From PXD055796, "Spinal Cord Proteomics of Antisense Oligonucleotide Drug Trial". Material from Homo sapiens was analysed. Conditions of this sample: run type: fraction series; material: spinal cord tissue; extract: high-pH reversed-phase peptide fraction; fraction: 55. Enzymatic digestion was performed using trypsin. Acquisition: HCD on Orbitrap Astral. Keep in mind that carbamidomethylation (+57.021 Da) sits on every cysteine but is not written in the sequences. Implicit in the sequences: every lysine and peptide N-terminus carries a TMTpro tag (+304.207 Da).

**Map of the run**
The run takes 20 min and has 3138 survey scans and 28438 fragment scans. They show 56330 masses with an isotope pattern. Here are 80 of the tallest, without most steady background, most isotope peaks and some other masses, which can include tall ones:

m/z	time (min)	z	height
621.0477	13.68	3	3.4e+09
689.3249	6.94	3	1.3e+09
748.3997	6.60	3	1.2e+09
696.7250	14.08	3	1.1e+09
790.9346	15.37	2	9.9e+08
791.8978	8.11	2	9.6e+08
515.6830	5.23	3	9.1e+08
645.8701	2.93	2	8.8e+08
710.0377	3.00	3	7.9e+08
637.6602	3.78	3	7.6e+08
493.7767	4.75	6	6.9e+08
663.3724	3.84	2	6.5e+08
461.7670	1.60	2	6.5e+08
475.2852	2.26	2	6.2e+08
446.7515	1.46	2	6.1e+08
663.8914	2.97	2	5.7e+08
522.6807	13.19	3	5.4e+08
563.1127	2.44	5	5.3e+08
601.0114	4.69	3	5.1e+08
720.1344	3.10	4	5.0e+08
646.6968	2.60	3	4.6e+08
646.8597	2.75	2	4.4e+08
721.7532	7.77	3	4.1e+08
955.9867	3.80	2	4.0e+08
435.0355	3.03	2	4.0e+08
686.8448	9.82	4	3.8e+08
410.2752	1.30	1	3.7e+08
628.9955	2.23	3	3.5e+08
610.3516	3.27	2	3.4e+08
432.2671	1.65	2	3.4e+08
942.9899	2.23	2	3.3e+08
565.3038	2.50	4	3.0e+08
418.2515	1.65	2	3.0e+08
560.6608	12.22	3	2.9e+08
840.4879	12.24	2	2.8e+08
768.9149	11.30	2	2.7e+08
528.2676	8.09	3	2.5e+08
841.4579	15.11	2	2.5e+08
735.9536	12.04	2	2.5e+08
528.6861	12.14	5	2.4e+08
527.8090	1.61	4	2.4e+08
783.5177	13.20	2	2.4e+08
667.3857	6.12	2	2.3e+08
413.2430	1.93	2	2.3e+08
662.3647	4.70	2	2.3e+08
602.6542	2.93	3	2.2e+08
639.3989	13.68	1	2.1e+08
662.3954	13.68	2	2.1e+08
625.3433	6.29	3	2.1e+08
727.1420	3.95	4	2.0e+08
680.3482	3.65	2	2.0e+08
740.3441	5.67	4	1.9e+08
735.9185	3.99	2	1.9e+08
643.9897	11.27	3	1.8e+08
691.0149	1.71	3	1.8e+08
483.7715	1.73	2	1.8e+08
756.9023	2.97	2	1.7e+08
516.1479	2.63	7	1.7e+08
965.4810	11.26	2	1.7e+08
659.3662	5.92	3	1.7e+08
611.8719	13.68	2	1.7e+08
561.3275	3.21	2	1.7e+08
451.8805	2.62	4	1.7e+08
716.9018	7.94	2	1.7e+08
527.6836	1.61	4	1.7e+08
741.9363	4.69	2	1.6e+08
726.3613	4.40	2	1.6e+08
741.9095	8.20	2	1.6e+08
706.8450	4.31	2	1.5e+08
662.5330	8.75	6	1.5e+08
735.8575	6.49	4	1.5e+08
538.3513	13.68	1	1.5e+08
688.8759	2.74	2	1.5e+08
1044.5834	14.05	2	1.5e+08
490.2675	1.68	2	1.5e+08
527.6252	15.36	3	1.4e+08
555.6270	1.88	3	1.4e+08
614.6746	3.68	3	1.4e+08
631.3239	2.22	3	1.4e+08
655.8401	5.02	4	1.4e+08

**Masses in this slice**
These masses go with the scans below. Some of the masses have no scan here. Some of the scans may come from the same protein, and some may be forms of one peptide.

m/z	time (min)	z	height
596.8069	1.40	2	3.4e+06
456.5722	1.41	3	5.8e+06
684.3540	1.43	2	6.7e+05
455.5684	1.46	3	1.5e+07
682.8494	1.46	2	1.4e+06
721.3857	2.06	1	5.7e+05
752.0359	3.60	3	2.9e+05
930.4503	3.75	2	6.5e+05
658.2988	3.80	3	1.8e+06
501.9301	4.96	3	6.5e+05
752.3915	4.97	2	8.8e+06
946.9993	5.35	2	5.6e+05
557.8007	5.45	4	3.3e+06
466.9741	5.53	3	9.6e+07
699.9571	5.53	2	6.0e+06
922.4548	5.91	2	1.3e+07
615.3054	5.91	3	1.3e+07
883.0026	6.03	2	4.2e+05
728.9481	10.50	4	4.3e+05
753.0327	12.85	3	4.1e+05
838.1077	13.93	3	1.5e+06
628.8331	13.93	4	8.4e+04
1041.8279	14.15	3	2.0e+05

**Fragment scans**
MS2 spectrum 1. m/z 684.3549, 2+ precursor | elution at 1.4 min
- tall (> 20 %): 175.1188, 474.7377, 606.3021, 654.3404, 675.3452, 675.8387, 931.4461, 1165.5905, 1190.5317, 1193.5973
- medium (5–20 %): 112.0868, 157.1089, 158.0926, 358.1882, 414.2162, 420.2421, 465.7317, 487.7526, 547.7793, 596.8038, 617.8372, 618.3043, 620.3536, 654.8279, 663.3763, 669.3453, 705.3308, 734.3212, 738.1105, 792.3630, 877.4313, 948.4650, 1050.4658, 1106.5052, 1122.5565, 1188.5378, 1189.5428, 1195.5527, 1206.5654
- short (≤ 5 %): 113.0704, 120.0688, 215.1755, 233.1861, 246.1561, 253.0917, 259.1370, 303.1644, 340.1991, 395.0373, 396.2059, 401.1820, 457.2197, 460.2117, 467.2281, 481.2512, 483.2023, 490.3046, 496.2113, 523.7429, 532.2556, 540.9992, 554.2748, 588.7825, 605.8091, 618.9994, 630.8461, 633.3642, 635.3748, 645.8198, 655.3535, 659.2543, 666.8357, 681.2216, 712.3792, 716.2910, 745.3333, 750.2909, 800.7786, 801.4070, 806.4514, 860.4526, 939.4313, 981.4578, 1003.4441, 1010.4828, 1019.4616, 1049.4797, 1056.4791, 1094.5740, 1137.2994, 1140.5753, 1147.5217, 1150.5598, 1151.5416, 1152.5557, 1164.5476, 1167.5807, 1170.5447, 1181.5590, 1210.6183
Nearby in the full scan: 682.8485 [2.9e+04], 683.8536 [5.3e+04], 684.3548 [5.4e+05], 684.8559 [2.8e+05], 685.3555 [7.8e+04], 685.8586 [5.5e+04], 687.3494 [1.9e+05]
Fragment matches:
112.0868  imm R-NH3
157.1089  y1-H2O
158.0926  y1-NH3
175.1188  y1
246.1561  y2
420.2421  b1
457.2197  y4-NH3
465.7317  y9-H2O(2+)
474.7377  y9(2+)
487.7526  b7-NH3(2+)
588.7825  b9-NH3(2+)
618.3043  y6
635.3748  a3
663.3763  b3
675.3452  precursor-H2O(2+)
675.8387  precursor-NH3(2+)
705.3308  y7
877.4313  b6-NH3
931.4461  y9-NH3
948.4650  y9
1122.5565  b8
1165.5905  a9
1193.5973  b9
Putative IDs:
* DSRSGSPMAR (95%)
Protein: Myelin basic protein (MBP, P02686)

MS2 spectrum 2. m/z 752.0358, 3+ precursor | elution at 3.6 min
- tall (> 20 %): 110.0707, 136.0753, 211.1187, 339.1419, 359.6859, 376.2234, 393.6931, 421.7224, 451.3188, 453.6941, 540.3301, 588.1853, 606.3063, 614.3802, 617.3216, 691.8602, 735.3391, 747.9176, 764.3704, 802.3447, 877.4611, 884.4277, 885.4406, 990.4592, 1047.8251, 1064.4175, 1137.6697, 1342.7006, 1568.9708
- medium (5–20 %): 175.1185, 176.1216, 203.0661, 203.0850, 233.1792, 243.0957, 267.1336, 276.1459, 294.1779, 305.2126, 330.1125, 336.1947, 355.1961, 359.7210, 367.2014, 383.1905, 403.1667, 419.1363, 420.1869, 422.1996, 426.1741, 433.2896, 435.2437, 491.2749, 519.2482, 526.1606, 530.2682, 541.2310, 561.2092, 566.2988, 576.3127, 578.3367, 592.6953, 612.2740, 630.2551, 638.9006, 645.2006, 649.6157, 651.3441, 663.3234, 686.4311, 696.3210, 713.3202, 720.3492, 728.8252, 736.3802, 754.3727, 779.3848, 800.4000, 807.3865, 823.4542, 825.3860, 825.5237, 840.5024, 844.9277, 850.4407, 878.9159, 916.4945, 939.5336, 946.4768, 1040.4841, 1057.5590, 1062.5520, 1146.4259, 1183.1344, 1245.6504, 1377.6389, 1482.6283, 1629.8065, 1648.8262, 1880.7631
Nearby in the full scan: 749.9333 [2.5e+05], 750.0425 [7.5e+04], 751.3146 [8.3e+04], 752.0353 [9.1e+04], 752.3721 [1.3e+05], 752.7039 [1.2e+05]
Fragment matches:
110.0707  imm H
136.0753  imm Y
305.2126  tag ion
376.2234  y3(2+)
451.3188  y1
491.2749  b2
526.1606  int. CYDS
606.3063  b3
614.3802  y2
663.3234  b4
736.3802  a5
764.3704  b5
877.4611  b6
939.5336  y5
1377.6389  y8
Putative IDs:
* N[+0.9840]ADGTICYDSTHYK (95%)
Protein: Aldo-keto reductase family 1 member A1 (AKR1A1, P14550)

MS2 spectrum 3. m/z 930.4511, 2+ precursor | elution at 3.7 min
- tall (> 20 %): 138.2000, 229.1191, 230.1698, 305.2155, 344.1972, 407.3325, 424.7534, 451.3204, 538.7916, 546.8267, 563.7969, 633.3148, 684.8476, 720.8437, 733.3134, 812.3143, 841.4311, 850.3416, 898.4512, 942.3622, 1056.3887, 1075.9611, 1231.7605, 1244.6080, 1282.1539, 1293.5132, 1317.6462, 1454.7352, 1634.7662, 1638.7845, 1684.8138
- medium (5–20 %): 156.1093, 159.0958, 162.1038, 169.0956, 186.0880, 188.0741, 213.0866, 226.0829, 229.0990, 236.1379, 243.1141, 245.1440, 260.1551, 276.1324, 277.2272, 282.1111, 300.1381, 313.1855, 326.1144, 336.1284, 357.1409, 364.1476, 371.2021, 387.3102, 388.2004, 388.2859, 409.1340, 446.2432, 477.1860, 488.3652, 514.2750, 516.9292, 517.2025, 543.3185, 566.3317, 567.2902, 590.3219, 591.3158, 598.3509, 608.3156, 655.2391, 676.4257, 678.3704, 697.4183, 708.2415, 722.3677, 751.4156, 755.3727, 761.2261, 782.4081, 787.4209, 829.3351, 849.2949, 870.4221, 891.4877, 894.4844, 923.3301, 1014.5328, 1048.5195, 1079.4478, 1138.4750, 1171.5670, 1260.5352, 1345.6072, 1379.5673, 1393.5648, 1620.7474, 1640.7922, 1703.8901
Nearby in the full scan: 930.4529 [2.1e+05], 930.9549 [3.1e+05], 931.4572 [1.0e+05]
Fragment matches: no ion series assigned
Putative IDs: no reliable match

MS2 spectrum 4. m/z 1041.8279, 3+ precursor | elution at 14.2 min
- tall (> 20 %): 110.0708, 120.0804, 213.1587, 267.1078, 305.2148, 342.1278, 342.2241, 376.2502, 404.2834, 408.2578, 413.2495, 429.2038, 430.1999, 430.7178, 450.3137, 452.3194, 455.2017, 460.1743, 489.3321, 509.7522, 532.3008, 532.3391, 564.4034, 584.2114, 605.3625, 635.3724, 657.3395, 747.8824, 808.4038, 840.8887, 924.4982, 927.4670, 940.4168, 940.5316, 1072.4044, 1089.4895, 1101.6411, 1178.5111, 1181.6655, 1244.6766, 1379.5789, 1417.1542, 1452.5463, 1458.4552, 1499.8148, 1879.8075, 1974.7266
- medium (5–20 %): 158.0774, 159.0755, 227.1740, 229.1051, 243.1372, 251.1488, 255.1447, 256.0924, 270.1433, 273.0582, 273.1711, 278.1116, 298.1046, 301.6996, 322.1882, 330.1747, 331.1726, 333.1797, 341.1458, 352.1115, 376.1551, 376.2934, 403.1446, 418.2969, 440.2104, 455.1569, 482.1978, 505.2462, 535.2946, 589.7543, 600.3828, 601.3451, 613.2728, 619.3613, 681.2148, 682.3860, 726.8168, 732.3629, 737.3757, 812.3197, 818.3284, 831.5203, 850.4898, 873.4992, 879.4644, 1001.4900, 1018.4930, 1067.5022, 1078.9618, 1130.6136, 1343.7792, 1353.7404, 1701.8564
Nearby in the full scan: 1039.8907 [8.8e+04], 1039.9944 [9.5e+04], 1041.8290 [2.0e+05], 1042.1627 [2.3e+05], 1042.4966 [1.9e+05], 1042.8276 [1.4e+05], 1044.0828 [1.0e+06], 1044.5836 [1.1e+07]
Fragment matches:
120.0804  imm F
305.2148  tag ion
322.1882  y2
376.2934  a1
404.2834  b1
737.3757  y5
808.4038  y6
940.4168  y15(2+)
1018.4930  b7
1067.5022  y8
1244.6766  b9
1879.8075  y15
Putative IDs:
* VPDEDASLIPPEMDNECVAQTWFR (90%)
Protein: Ral GTPase-activating protein subunit beta (RALGAPB, Q86X10)

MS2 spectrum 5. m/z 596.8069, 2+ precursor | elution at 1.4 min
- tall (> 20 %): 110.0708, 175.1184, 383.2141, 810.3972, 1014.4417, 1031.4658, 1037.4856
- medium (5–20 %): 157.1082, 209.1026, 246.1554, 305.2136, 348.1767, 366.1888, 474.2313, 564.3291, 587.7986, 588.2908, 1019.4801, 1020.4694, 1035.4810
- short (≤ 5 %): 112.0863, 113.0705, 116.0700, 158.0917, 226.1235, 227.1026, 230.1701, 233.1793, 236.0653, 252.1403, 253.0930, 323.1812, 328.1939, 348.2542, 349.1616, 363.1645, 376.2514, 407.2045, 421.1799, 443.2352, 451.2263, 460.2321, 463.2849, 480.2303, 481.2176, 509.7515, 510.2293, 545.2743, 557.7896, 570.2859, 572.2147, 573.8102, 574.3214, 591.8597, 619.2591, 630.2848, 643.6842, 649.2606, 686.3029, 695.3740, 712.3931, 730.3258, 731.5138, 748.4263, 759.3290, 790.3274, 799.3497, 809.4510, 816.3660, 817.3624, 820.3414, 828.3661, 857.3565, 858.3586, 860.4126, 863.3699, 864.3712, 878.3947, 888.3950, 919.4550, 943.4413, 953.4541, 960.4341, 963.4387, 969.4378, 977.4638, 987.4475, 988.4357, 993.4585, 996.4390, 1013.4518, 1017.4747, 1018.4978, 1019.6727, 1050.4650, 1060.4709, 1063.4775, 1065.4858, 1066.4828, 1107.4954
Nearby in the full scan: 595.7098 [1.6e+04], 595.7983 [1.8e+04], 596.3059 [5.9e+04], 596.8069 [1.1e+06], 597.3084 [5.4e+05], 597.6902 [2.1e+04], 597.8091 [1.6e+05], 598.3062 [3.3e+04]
Fragment matches:
110.0708  imm H
112.0863  imm R-NH3
157.1082  y1-H2O
158.0917  y1-NH3
175.1184  y1
209.1026  int. HA
246.1554  y2
253.0930  int. DH
305.2136  tag ion
348.2542  a1
366.1888  y3-NH3
376.2514  b1
383.2141  y3
463.2849  b2
474.2313  b6(2+)
480.2303  y4-H2O
481.2176  y4-NH3
509.7515  b7(2+)
564.3291  b3
587.7986  precursor-H2O(2+)
588.2908  precursor-NH3(2+)
695.3740  b4
730.3258  y6
799.3497  y7-H2O
810.3972  b5
817.3624  y7
1018.4978  b7
Putative IDs:
* ASTMDHAR (99%)
Protein: Myelin basic protein (MBP, P02686)

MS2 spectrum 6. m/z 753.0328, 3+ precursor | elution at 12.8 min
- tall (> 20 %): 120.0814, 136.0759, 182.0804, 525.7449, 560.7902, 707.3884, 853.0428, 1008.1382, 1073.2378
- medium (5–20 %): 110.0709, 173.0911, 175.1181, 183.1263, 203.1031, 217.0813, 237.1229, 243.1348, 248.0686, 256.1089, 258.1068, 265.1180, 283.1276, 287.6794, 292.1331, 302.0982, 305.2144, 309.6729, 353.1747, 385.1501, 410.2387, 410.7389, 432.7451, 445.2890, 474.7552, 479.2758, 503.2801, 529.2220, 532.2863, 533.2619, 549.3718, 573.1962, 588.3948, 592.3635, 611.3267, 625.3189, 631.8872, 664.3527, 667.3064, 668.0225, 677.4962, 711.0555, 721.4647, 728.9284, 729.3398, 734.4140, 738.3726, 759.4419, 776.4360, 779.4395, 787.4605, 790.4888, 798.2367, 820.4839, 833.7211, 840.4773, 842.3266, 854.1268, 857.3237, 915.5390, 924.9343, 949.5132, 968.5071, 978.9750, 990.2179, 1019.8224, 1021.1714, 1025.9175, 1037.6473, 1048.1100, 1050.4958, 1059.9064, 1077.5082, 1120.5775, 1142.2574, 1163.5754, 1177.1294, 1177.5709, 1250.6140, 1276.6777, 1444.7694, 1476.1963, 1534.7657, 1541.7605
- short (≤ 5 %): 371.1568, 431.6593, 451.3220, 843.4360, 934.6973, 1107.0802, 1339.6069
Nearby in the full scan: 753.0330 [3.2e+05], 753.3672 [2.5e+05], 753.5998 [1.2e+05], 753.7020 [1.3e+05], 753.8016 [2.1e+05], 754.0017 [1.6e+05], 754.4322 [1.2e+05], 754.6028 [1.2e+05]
Fragment matches:
120.0814  imm F
136.0759  imm Y
182.0804  y1
265.1180  y2-H2O
283.1276  y2
305.2144  tag ion
479.2758  b2
592.3635  b3
707.3884  b4
949.5132  b6
1120.5775  b8
1250.6140  b9-NH3
Putative IDs:
* SSIDIENGFISESQYTY (99%)
Protein: Complement factor H (CFH, P08603)

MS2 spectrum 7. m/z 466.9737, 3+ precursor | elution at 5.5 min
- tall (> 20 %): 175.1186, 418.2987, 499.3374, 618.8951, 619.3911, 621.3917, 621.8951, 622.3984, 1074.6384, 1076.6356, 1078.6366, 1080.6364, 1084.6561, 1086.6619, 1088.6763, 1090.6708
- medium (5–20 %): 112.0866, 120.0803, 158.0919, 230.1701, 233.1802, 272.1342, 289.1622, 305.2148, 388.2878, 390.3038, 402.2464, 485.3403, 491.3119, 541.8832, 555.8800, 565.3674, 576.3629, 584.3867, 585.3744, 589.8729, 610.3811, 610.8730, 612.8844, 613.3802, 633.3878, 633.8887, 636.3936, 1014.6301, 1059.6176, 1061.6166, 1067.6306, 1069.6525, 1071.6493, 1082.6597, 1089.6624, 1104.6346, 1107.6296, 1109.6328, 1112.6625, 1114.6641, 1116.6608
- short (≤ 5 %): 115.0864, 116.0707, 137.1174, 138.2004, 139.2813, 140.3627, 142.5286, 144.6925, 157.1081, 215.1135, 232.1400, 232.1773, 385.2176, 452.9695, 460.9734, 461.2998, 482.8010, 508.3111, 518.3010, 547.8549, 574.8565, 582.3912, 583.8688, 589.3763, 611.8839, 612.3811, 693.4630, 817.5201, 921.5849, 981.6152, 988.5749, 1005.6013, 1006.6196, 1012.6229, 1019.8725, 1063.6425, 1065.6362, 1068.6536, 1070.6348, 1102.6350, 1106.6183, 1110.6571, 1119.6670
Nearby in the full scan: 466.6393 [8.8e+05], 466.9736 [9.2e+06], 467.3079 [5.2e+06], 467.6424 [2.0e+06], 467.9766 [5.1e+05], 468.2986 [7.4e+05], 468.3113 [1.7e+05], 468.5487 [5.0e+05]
Fragment matches:
112.0866  imm R-NH3
120.0803  imm F
157.1081  y1-H2O
158.0919  y1-NH3
175.1186  y1
215.1135  y2-NH3
232.1400  y2
272.1342  y3-NH3
289.1622  y3
305.2148  tag ion
385.2176  y4-NH3
390.3038  a1
402.2464  y4
418.2987  b1
460.9734  precursor-H2O(3+)
461.2998  precursor-NH3(3+)
482.8010  y6-NH3(2+)
491.3119  y6(2+)
499.3374  b3(2+)
555.8800  b4(2+)
565.3674  b2
584.3867  b5(2+)
817.5201  y5-NH3
981.6152  y6
Putative IDs:
* IFKLGGR (99%)
Protein: Myelin basic protein (MBP, P02686)

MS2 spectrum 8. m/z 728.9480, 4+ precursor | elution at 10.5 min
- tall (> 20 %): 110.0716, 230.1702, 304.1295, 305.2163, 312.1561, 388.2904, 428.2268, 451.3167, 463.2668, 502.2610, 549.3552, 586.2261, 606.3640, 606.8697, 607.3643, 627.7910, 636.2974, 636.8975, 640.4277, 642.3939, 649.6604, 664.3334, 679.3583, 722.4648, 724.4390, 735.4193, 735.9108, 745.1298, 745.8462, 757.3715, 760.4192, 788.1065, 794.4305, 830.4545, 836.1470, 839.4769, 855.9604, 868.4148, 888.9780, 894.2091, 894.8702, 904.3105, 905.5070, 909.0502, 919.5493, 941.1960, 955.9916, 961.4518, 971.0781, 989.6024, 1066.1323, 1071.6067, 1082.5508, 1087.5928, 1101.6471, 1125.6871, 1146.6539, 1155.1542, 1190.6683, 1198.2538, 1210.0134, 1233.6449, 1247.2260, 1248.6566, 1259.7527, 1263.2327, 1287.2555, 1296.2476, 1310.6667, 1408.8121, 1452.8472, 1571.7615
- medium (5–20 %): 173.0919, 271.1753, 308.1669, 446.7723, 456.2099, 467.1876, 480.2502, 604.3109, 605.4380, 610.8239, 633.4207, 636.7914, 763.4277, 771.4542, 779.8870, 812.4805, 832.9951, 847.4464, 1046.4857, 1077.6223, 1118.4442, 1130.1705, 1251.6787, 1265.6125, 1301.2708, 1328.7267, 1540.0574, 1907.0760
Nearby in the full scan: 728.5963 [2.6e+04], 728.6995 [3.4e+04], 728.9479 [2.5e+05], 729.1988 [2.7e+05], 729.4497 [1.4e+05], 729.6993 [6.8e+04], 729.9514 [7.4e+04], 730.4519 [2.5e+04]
Fragment matches:
305.2163  tag ion
451.3167  y1
549.3552  b5(2+)
606.8697  b6(2+)
642.3939  b7(2+)
724.4390  precursor-H2O(4+)
832.9951  b11-H2O(2+)
1101.6471  b13(2+)
Putative IDs:
* GFKGVDAQGTLSKIFK (90%)
Protein: Myelin basic protein (MBP, P02686)

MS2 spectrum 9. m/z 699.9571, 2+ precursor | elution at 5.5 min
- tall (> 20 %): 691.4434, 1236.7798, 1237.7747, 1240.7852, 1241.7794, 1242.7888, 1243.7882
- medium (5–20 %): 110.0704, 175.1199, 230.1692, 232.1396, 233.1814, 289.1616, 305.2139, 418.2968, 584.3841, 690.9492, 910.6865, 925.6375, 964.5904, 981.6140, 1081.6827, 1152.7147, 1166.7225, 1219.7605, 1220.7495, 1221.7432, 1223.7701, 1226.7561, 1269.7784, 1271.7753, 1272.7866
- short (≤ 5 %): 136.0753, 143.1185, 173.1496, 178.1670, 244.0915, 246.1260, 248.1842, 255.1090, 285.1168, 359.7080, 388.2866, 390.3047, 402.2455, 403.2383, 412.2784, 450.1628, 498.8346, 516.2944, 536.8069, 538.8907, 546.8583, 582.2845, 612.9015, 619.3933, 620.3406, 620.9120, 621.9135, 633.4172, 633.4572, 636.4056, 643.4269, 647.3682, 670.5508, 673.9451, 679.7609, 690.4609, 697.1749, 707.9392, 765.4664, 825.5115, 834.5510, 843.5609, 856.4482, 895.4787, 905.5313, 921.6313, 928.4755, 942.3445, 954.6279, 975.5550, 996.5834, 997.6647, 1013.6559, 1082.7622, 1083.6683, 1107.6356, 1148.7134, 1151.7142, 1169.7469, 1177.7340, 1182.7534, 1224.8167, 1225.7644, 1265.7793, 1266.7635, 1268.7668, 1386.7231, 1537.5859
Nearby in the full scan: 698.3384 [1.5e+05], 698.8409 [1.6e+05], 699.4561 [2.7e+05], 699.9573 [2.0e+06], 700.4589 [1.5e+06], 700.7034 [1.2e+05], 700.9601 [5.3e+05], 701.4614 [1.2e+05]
Same neutral mass as scan 7, in a different charge state and at about the same time. The peaks in common include scan 7's b1, b5(2+), y1, y2, y3, y4 and y6.
Fragment matches:
175.1199  y1
232.1396  y2
289.1616  y3
305.2139  tag ion
390.3047  a1
402.2455  y4
418.2968  b1
584.3841  b5(2+)
612.9015  b6(2+)
690.9492  precursor-H2O(2+)
691.4434  precursor-NH3(2+)
834.5510  y5
964.5904  y6-NH3
981.6140  y6
997.6647  b3
1224.8167  b6
Putative IDs:
* IFKLGGR (90%)
Protein: Myelin basic protein (MBP, P02686)

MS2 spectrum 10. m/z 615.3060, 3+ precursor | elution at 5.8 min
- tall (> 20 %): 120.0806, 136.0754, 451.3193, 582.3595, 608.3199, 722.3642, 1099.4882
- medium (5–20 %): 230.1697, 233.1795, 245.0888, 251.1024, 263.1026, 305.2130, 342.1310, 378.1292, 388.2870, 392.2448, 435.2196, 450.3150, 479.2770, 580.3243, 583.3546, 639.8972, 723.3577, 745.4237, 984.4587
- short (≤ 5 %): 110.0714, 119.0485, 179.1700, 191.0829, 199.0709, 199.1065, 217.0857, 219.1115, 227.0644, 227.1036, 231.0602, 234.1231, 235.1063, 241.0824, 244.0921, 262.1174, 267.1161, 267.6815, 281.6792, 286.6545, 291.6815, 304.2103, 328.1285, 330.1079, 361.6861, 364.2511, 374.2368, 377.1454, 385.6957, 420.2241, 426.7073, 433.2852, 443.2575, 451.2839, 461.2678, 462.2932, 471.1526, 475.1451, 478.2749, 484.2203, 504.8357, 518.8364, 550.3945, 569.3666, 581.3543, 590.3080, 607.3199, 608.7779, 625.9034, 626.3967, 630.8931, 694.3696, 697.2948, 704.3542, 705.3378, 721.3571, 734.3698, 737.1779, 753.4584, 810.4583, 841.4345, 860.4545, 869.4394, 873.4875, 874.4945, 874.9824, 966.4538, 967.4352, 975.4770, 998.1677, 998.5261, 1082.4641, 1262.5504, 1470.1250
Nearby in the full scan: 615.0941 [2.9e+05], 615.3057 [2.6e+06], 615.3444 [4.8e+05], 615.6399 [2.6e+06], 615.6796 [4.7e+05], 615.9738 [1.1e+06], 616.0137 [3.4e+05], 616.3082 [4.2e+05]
Fragment matches:
120.0806  imm F
136.0754  imm Y
231.0602  int. DD
234.1231  int. NF-CO
235.1063  int. FD-CO
244.0921  int. EN
262.1174  int. NF
263.1026  int. FD
291.6815  y2(2+)
305.2130  tag ion
364.2511  a1
377.1454  int. NFD
378.1292  int. FDD
392.2448  b1
451.2839  a2
451.3193  y1
461.2678  b2-H2O
479.2770  b2
580.3243  a3
582.3595  y2
590.3080  b3-H2O
608.3199  b3
694.3696  a4
704.3542  b4-H2O
705.3378  b4-NH3
722.3642  b4
745.4237  y3
841.4345  a5
860.4545  y4
869.4394  b5
966.4538  b6-H2O
967.4352  b6-NH3
975.4770  y5
984.4587  b6
1082.4641  b7-NH3
1099.4882  b7
1262.5504  b8
Putative IDs:
* SSENFDDYMK (99%)
Protein: Myelin P2 protein (PMP2, P02689) (or a close relative)

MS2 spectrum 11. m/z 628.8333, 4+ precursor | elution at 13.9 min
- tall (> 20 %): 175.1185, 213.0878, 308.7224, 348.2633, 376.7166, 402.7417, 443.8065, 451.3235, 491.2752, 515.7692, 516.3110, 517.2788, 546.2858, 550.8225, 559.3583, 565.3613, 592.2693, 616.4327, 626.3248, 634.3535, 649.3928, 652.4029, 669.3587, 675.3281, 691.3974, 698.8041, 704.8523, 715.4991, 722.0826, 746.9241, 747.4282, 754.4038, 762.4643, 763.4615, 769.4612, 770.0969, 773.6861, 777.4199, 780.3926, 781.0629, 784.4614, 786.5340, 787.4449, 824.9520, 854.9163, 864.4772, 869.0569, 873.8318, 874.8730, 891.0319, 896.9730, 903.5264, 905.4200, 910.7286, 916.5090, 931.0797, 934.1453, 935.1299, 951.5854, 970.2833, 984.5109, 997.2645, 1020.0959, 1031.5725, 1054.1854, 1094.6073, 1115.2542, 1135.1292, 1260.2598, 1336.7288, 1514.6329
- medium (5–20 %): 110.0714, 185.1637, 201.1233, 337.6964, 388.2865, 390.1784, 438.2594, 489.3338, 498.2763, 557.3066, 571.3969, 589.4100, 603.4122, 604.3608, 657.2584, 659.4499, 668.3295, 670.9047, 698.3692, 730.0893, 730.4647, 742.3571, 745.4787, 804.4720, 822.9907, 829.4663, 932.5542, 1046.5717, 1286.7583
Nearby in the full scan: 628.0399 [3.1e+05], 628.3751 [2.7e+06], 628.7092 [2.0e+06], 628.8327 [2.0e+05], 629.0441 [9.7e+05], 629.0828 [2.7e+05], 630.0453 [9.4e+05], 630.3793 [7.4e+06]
Fragment matches:
110.0714  imm H
175.1185  y1
491.2752  b2
546.2858  y4
604.3608  b3
675.3281  y5
691.3974  b4
698.3692  b10(2+)
804.4720  b5
854.9163  y14(2+)
905.4200  y7
Putative IDs:
* ADLSIPDLHEIVTEELEER (90%)
Protein: Ral GTPase-activating protein subunit beta (RALGAPB, Q86X10)

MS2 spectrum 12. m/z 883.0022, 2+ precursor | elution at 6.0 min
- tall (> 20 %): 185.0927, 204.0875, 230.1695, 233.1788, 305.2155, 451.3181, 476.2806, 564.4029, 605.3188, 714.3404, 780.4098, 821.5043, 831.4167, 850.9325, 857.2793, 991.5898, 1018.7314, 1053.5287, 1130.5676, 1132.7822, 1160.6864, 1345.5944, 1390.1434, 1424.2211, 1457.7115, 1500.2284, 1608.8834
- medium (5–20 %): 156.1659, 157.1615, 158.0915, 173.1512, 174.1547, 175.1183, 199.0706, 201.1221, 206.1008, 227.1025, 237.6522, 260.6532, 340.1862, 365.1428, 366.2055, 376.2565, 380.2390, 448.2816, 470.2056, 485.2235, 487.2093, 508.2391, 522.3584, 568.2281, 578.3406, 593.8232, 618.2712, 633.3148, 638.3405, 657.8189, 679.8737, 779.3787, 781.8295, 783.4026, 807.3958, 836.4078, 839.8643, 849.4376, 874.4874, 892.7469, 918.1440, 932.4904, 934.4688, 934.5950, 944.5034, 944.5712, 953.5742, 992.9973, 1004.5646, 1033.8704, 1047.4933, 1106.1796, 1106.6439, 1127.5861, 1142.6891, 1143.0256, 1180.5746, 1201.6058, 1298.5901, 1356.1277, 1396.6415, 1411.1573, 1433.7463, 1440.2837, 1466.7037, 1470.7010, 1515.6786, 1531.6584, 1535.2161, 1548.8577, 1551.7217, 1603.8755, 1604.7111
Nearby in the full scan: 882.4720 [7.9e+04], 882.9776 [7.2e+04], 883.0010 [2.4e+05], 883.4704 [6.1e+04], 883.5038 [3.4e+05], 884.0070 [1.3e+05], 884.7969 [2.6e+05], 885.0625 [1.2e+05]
Fragment matches:
305.2155  tag ion
340.1862  int. PEI
448.2816  a2
451.3181  y1
476.2806  b2
564.4029  y2
605.3188  b3
821.5043  y5
831.4167  b5
874.4874  precursor-NH3(2+)
934.5950  y6
944.5034  b6
1130.5676  b8
1142.6891  y8-H2O
1160.6864  y8
1201.6058  b9
Putative IDs:
* GNEPEIGEALK (99%)
Protein: Aldo-keto reductase family 1 member A1 (AKR1A1, P14550)

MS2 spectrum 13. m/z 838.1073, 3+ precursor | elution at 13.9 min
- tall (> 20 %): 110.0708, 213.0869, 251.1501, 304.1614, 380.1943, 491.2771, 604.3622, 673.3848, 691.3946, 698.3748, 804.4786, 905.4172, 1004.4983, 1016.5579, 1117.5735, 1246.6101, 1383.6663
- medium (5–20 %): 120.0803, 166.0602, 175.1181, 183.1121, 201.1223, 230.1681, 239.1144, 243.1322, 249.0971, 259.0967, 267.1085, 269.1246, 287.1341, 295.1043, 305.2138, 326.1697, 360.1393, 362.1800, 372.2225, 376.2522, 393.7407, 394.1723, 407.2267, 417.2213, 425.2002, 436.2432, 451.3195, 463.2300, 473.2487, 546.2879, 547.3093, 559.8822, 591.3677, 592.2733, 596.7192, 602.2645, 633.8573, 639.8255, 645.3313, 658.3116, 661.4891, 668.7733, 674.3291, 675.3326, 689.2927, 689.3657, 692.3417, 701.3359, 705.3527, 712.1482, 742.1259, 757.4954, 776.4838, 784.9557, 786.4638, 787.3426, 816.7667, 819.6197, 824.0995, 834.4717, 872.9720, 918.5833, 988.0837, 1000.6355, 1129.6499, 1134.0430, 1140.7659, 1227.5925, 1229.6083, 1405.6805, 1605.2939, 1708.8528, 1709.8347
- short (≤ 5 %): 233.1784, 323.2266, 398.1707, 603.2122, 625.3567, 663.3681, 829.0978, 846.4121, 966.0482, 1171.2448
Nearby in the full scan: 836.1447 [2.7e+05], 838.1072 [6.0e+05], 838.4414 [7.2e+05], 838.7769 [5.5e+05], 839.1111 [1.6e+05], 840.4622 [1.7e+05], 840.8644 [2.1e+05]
The same neutral mass as scan 11, in a different charge state and at about the same time. Recurring here: that scan's b3, b4, b5, b10(2+), y1, y4, y5 and y7.
Fragment matches:
110.0708  imm H
175.1181  y1
183.1121  int. LS-H2O
201.1223  int. LS
213.0869  int. PD
239.1144  int. HE-CO
243.1322  int. EI
249.0971  int. HE-H2O
251.1501  int. LH
267.1085  int. HE
287.1341  y2-NH3
304.1614  y2
305.2138  tag ion
326.1697  int. IPD
360.1393  int. TEE
362.1800  int. LHE-H2O
376.2522  b1
380.1943  int. LHE
394.1723  y6-NH3(2+)
463.2300  int. PDLH
491.2771  b2
546.2879  y4
592.2733  int. PDLHE
604.3622  b3
633.8573  b9(2+)
658.3116  y5-NH3
673.3848  b4-H2O
675.3326  y5
689.3657  b10-H2O(2+)
691.3946  b4
692.3417  y11(2+)
698.3748  b10(2+)
705.3527  int. PDLHEI
776.4838  a5
786.4638  b5-H2O
787.3426  y6-NH3
804.4786  b5
846.4121  y14-NH3(2+)
905.4172  y7
1004.4983  y8
1016.5579  b7
1117.5735  y9
1129.6499  b8
1246.6101  y10
1383.6663  y11
1708.8528  y14
Putative IDs:
* ADLSIPDLHEIVTEELEER (99%)
Protein: Ral GTPase-activating protein subunit beta (RALGAPB, Q86X10)

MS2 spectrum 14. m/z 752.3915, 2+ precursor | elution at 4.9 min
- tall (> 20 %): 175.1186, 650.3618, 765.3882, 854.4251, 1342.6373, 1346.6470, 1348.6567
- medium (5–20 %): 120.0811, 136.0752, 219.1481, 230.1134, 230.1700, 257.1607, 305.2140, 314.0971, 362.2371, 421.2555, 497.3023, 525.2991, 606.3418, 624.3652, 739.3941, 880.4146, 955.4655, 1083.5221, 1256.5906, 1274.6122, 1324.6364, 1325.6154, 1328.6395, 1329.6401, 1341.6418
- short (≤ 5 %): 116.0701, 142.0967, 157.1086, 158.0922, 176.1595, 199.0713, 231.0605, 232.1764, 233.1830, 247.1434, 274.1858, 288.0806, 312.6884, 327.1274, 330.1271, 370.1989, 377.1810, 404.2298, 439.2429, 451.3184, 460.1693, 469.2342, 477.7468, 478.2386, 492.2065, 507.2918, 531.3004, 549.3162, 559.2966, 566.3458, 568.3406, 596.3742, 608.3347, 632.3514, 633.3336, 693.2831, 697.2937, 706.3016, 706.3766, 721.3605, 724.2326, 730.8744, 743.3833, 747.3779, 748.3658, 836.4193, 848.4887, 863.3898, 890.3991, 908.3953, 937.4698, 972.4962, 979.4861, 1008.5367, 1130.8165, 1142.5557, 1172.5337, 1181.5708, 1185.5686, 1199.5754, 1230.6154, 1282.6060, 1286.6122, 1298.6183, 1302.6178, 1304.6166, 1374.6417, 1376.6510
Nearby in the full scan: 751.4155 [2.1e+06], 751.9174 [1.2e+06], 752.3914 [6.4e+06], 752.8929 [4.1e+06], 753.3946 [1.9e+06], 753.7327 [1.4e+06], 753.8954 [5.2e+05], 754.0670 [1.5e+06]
Fragment matches:
120.0811  imm F
136.0752  imm Y
157.1086  y1-H2O
158.0922  y1-NH3
175.1186  y1
219.1481  int. FV-CO
230.1134  int. TQ
231.0605  int. DD
247.1434  int. FV
257.1607  y2-NH3
274.1858  y2
305.2140  tag ion
330.1271  int. VDD
362.2371  b1
377.1810  int. TQF
404.2298  y3-NH3
421.2555  y3
460.1693  int. DDTQ
492.2065  int. DTQF
497.3023  a2
507.2918  b2-H2O
525.2991  b2
531.3004  y4-H2O
549.3162  y4
596.3742  a3
624.3652  b3
632.3514  y5-H2O
633.3336  y5-NH3
650.3618  y5
739.3941  b4
743.3833  precursor-H2O(2+)
747.3779  y6-H2O
748.3658  y6-NH3
765.3882  y6
836.4193  b5-H2O
854.4251  b5
863.3898  y7-NH3
880.4146  y7
937.4698  b6-H2O
955.4655  b6
979.4861  y8
1083.5221  b7
1142.5557  y9
1230.6154  b8
1329.6401  b9
Putative IDs:
* GYVDDTQFVR (99%)
Protein: HLA class I histocompatibility antigen, alpha chain E (HLA-E, P13747) (or a close relative)

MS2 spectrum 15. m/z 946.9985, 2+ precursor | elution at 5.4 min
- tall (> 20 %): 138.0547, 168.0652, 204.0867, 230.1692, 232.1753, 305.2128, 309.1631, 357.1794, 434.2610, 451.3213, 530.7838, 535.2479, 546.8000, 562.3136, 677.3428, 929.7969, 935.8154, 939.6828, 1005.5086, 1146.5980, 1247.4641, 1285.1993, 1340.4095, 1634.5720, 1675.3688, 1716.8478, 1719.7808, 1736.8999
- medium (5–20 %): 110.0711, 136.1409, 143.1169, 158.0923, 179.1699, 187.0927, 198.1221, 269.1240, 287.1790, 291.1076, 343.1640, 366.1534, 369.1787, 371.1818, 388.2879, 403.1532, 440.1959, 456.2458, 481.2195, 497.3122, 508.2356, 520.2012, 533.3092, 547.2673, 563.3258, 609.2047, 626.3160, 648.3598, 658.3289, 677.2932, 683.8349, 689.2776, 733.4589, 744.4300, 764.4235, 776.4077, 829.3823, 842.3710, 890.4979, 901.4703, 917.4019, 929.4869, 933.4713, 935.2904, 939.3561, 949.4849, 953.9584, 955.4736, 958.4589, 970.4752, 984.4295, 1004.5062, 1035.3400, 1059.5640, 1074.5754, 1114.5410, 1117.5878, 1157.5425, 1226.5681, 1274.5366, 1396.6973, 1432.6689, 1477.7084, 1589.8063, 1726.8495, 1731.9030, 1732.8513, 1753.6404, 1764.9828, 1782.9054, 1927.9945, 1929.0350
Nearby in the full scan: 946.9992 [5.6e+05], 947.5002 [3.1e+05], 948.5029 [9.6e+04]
Fragment matches:
305.2128  tag ion
434.2610  b1
451.3213  y1
562.3136  b2
677.3428  b3
776.4077  b4
1004.5062  y5
1117.5878  y6
Putative IDs:
* EQDVITCYEK (70%)
* something unlisted (30%)
Protein: Tetratricopeptide repeat protein 7B (TTC7B, Q86TV6), if the peptide is right

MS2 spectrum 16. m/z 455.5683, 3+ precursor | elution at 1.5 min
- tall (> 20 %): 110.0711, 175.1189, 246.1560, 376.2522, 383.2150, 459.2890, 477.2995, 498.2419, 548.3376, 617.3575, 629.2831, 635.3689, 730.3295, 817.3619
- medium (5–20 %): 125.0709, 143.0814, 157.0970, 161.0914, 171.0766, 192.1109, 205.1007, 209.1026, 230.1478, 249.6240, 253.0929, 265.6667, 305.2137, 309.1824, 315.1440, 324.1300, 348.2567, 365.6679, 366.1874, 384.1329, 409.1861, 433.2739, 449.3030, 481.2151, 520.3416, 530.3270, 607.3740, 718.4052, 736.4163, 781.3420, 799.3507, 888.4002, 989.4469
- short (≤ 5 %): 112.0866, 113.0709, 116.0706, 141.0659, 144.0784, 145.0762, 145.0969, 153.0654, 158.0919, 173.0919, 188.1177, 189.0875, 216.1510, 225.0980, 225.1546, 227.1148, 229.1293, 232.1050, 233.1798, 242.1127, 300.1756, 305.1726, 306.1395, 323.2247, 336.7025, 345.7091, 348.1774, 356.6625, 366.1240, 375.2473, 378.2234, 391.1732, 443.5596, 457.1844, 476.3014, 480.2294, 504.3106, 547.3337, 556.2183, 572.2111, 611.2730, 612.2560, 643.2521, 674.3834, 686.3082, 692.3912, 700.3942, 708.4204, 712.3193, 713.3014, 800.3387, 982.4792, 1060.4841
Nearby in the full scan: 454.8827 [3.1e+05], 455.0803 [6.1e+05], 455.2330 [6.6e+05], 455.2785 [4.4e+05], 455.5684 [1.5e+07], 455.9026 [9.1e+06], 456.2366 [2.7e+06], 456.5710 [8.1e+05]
Against scan 5, the neutral mass is about 172.08 Da heavier. Recurring here: that scan's b1, y1, y2, y3, y6 and y7. Moved by the same mass: that scan's b2 to 635.3689 (b4 here), b3 to 736.4163 (b5 here), b5 to 982.4792 (b7 here).
Fragment matches:
110.0711  imm H
112.0866  imm R-NH3
145.0969  int. TA-CO
158.0919  y1-NH3
161.0914  int. ST-CO
171.0766  int. ST-H2O
173.0919  int. TA
175.1189  y1
189.0875  int. ST
192.1109  y3(2+)
209.1026  int. HA
225.0980  int. DH-CO
229.1293  y2-NH3
246.1560  y2
249.6240  y4(2+)
253.0929  int. DH
305.2137  tag ion
306.1395  y5-H2O(2+)
315.1440  y5(2+)
324.1300  int. DHA
348.2567  a1
356.6625  y6-H2O(2+)
365.6679  y6(2+)
366.1874  y3-NH3
376.2522  b1
383.2150  y3
384.1329  int. MDH
409.1861  y7(2+)
449.3030  a2
459.2890  b2-H2O
477.2995  b2
480.2294  y4-H2O
481.2151  y4-NH3
498.2419  y4
520.3416  a3
530.3270  b3-H2O
548.3376  b3
607.3740  a4
611.2730  y5-H2O
612.2560  y5-NH3
617.3575  b4-H2O
629.2831  y5
635.3689  b4
708.4204  a5
712.3193  y6-H2O
713.3014  y6-NH3
718.4052  b5-H2O
730.3295  y6
736.4163  b5
799.3507  y7-H2O
800.3387  y7-NH3
817.3619  y7
888.4002  y8
982.4792  b7
989.4469  y9
Putative IDs:
* ATASTMDHAR (99%)
Protein: Myelin basic protein (MBP, P02686)

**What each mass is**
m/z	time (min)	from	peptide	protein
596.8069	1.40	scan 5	ASTMDHAR	MBP
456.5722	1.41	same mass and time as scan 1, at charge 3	DSRSGSPMAR	MBP
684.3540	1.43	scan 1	DSRSGSPMAR	MBP
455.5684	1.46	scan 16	ATASTMDHAR	MBP
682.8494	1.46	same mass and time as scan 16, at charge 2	ATASTMDHAR	MBP
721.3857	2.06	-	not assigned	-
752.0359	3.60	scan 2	N[+0.9840]ADGTICYDSTHYK	AKR1A1
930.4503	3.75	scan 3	not assigned	-
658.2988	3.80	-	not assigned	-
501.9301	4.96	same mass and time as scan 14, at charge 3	GYVDDTQFVR	HLA-E (or a close relative)
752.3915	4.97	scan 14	GYVDDTQFVR	HLA-E (or a close relative)
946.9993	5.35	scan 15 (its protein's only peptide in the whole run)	EQDVITCYEK (uncertain)	TTC7B, if the peptide is right (rests on one peptide)
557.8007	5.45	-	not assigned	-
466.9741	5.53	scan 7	IFKLGGR	MBP
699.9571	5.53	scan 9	IFKLGGR	MBP
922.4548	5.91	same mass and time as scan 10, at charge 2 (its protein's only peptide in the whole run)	SSENFDDYMK	PMP2 (or a close relative) (rests on one peptide)
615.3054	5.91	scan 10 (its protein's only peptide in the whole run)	SSENFDDYMK	PMP2 (or a close relative) (rests on one peptide)
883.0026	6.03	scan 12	GNEPEIGEALK	AKR1A1
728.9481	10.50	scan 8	GFKGVDAQGTLSKIFK	MBP
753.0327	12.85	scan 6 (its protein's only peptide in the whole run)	SSIDIENGFISESQYTY	CFH (rests on one peptide)
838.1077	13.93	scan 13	ADLSIPDLHEIVTEELEER	RALGAPB
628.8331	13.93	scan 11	ADLSIPDLHEIVTEELEER	RALGAPB
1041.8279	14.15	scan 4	VPDEDASLIPPEMDNECVAQTWFR	RALGAPB

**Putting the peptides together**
- Scans 1, 5, 7, 8, 9 and 16: 5 peptides of Myelin basic protein (MBP, P02686). These scans cover residues 150-159 and 274-303 of its 304 residues.
- Scans 2 and 12: 2 peptides of Aldo-keto reductase family 1 member A1 (AKR1A1, P14550). These scans cover residues 51-61 and 128-141 of its 325 residues.
- Scans 4, 11 and 13: 2 peptides of Ral GTPase-activating protein subunit beta (RALGAPB, Q86X10). These scans cover residues 262-285 and 1040-1058 of its 1494 residues.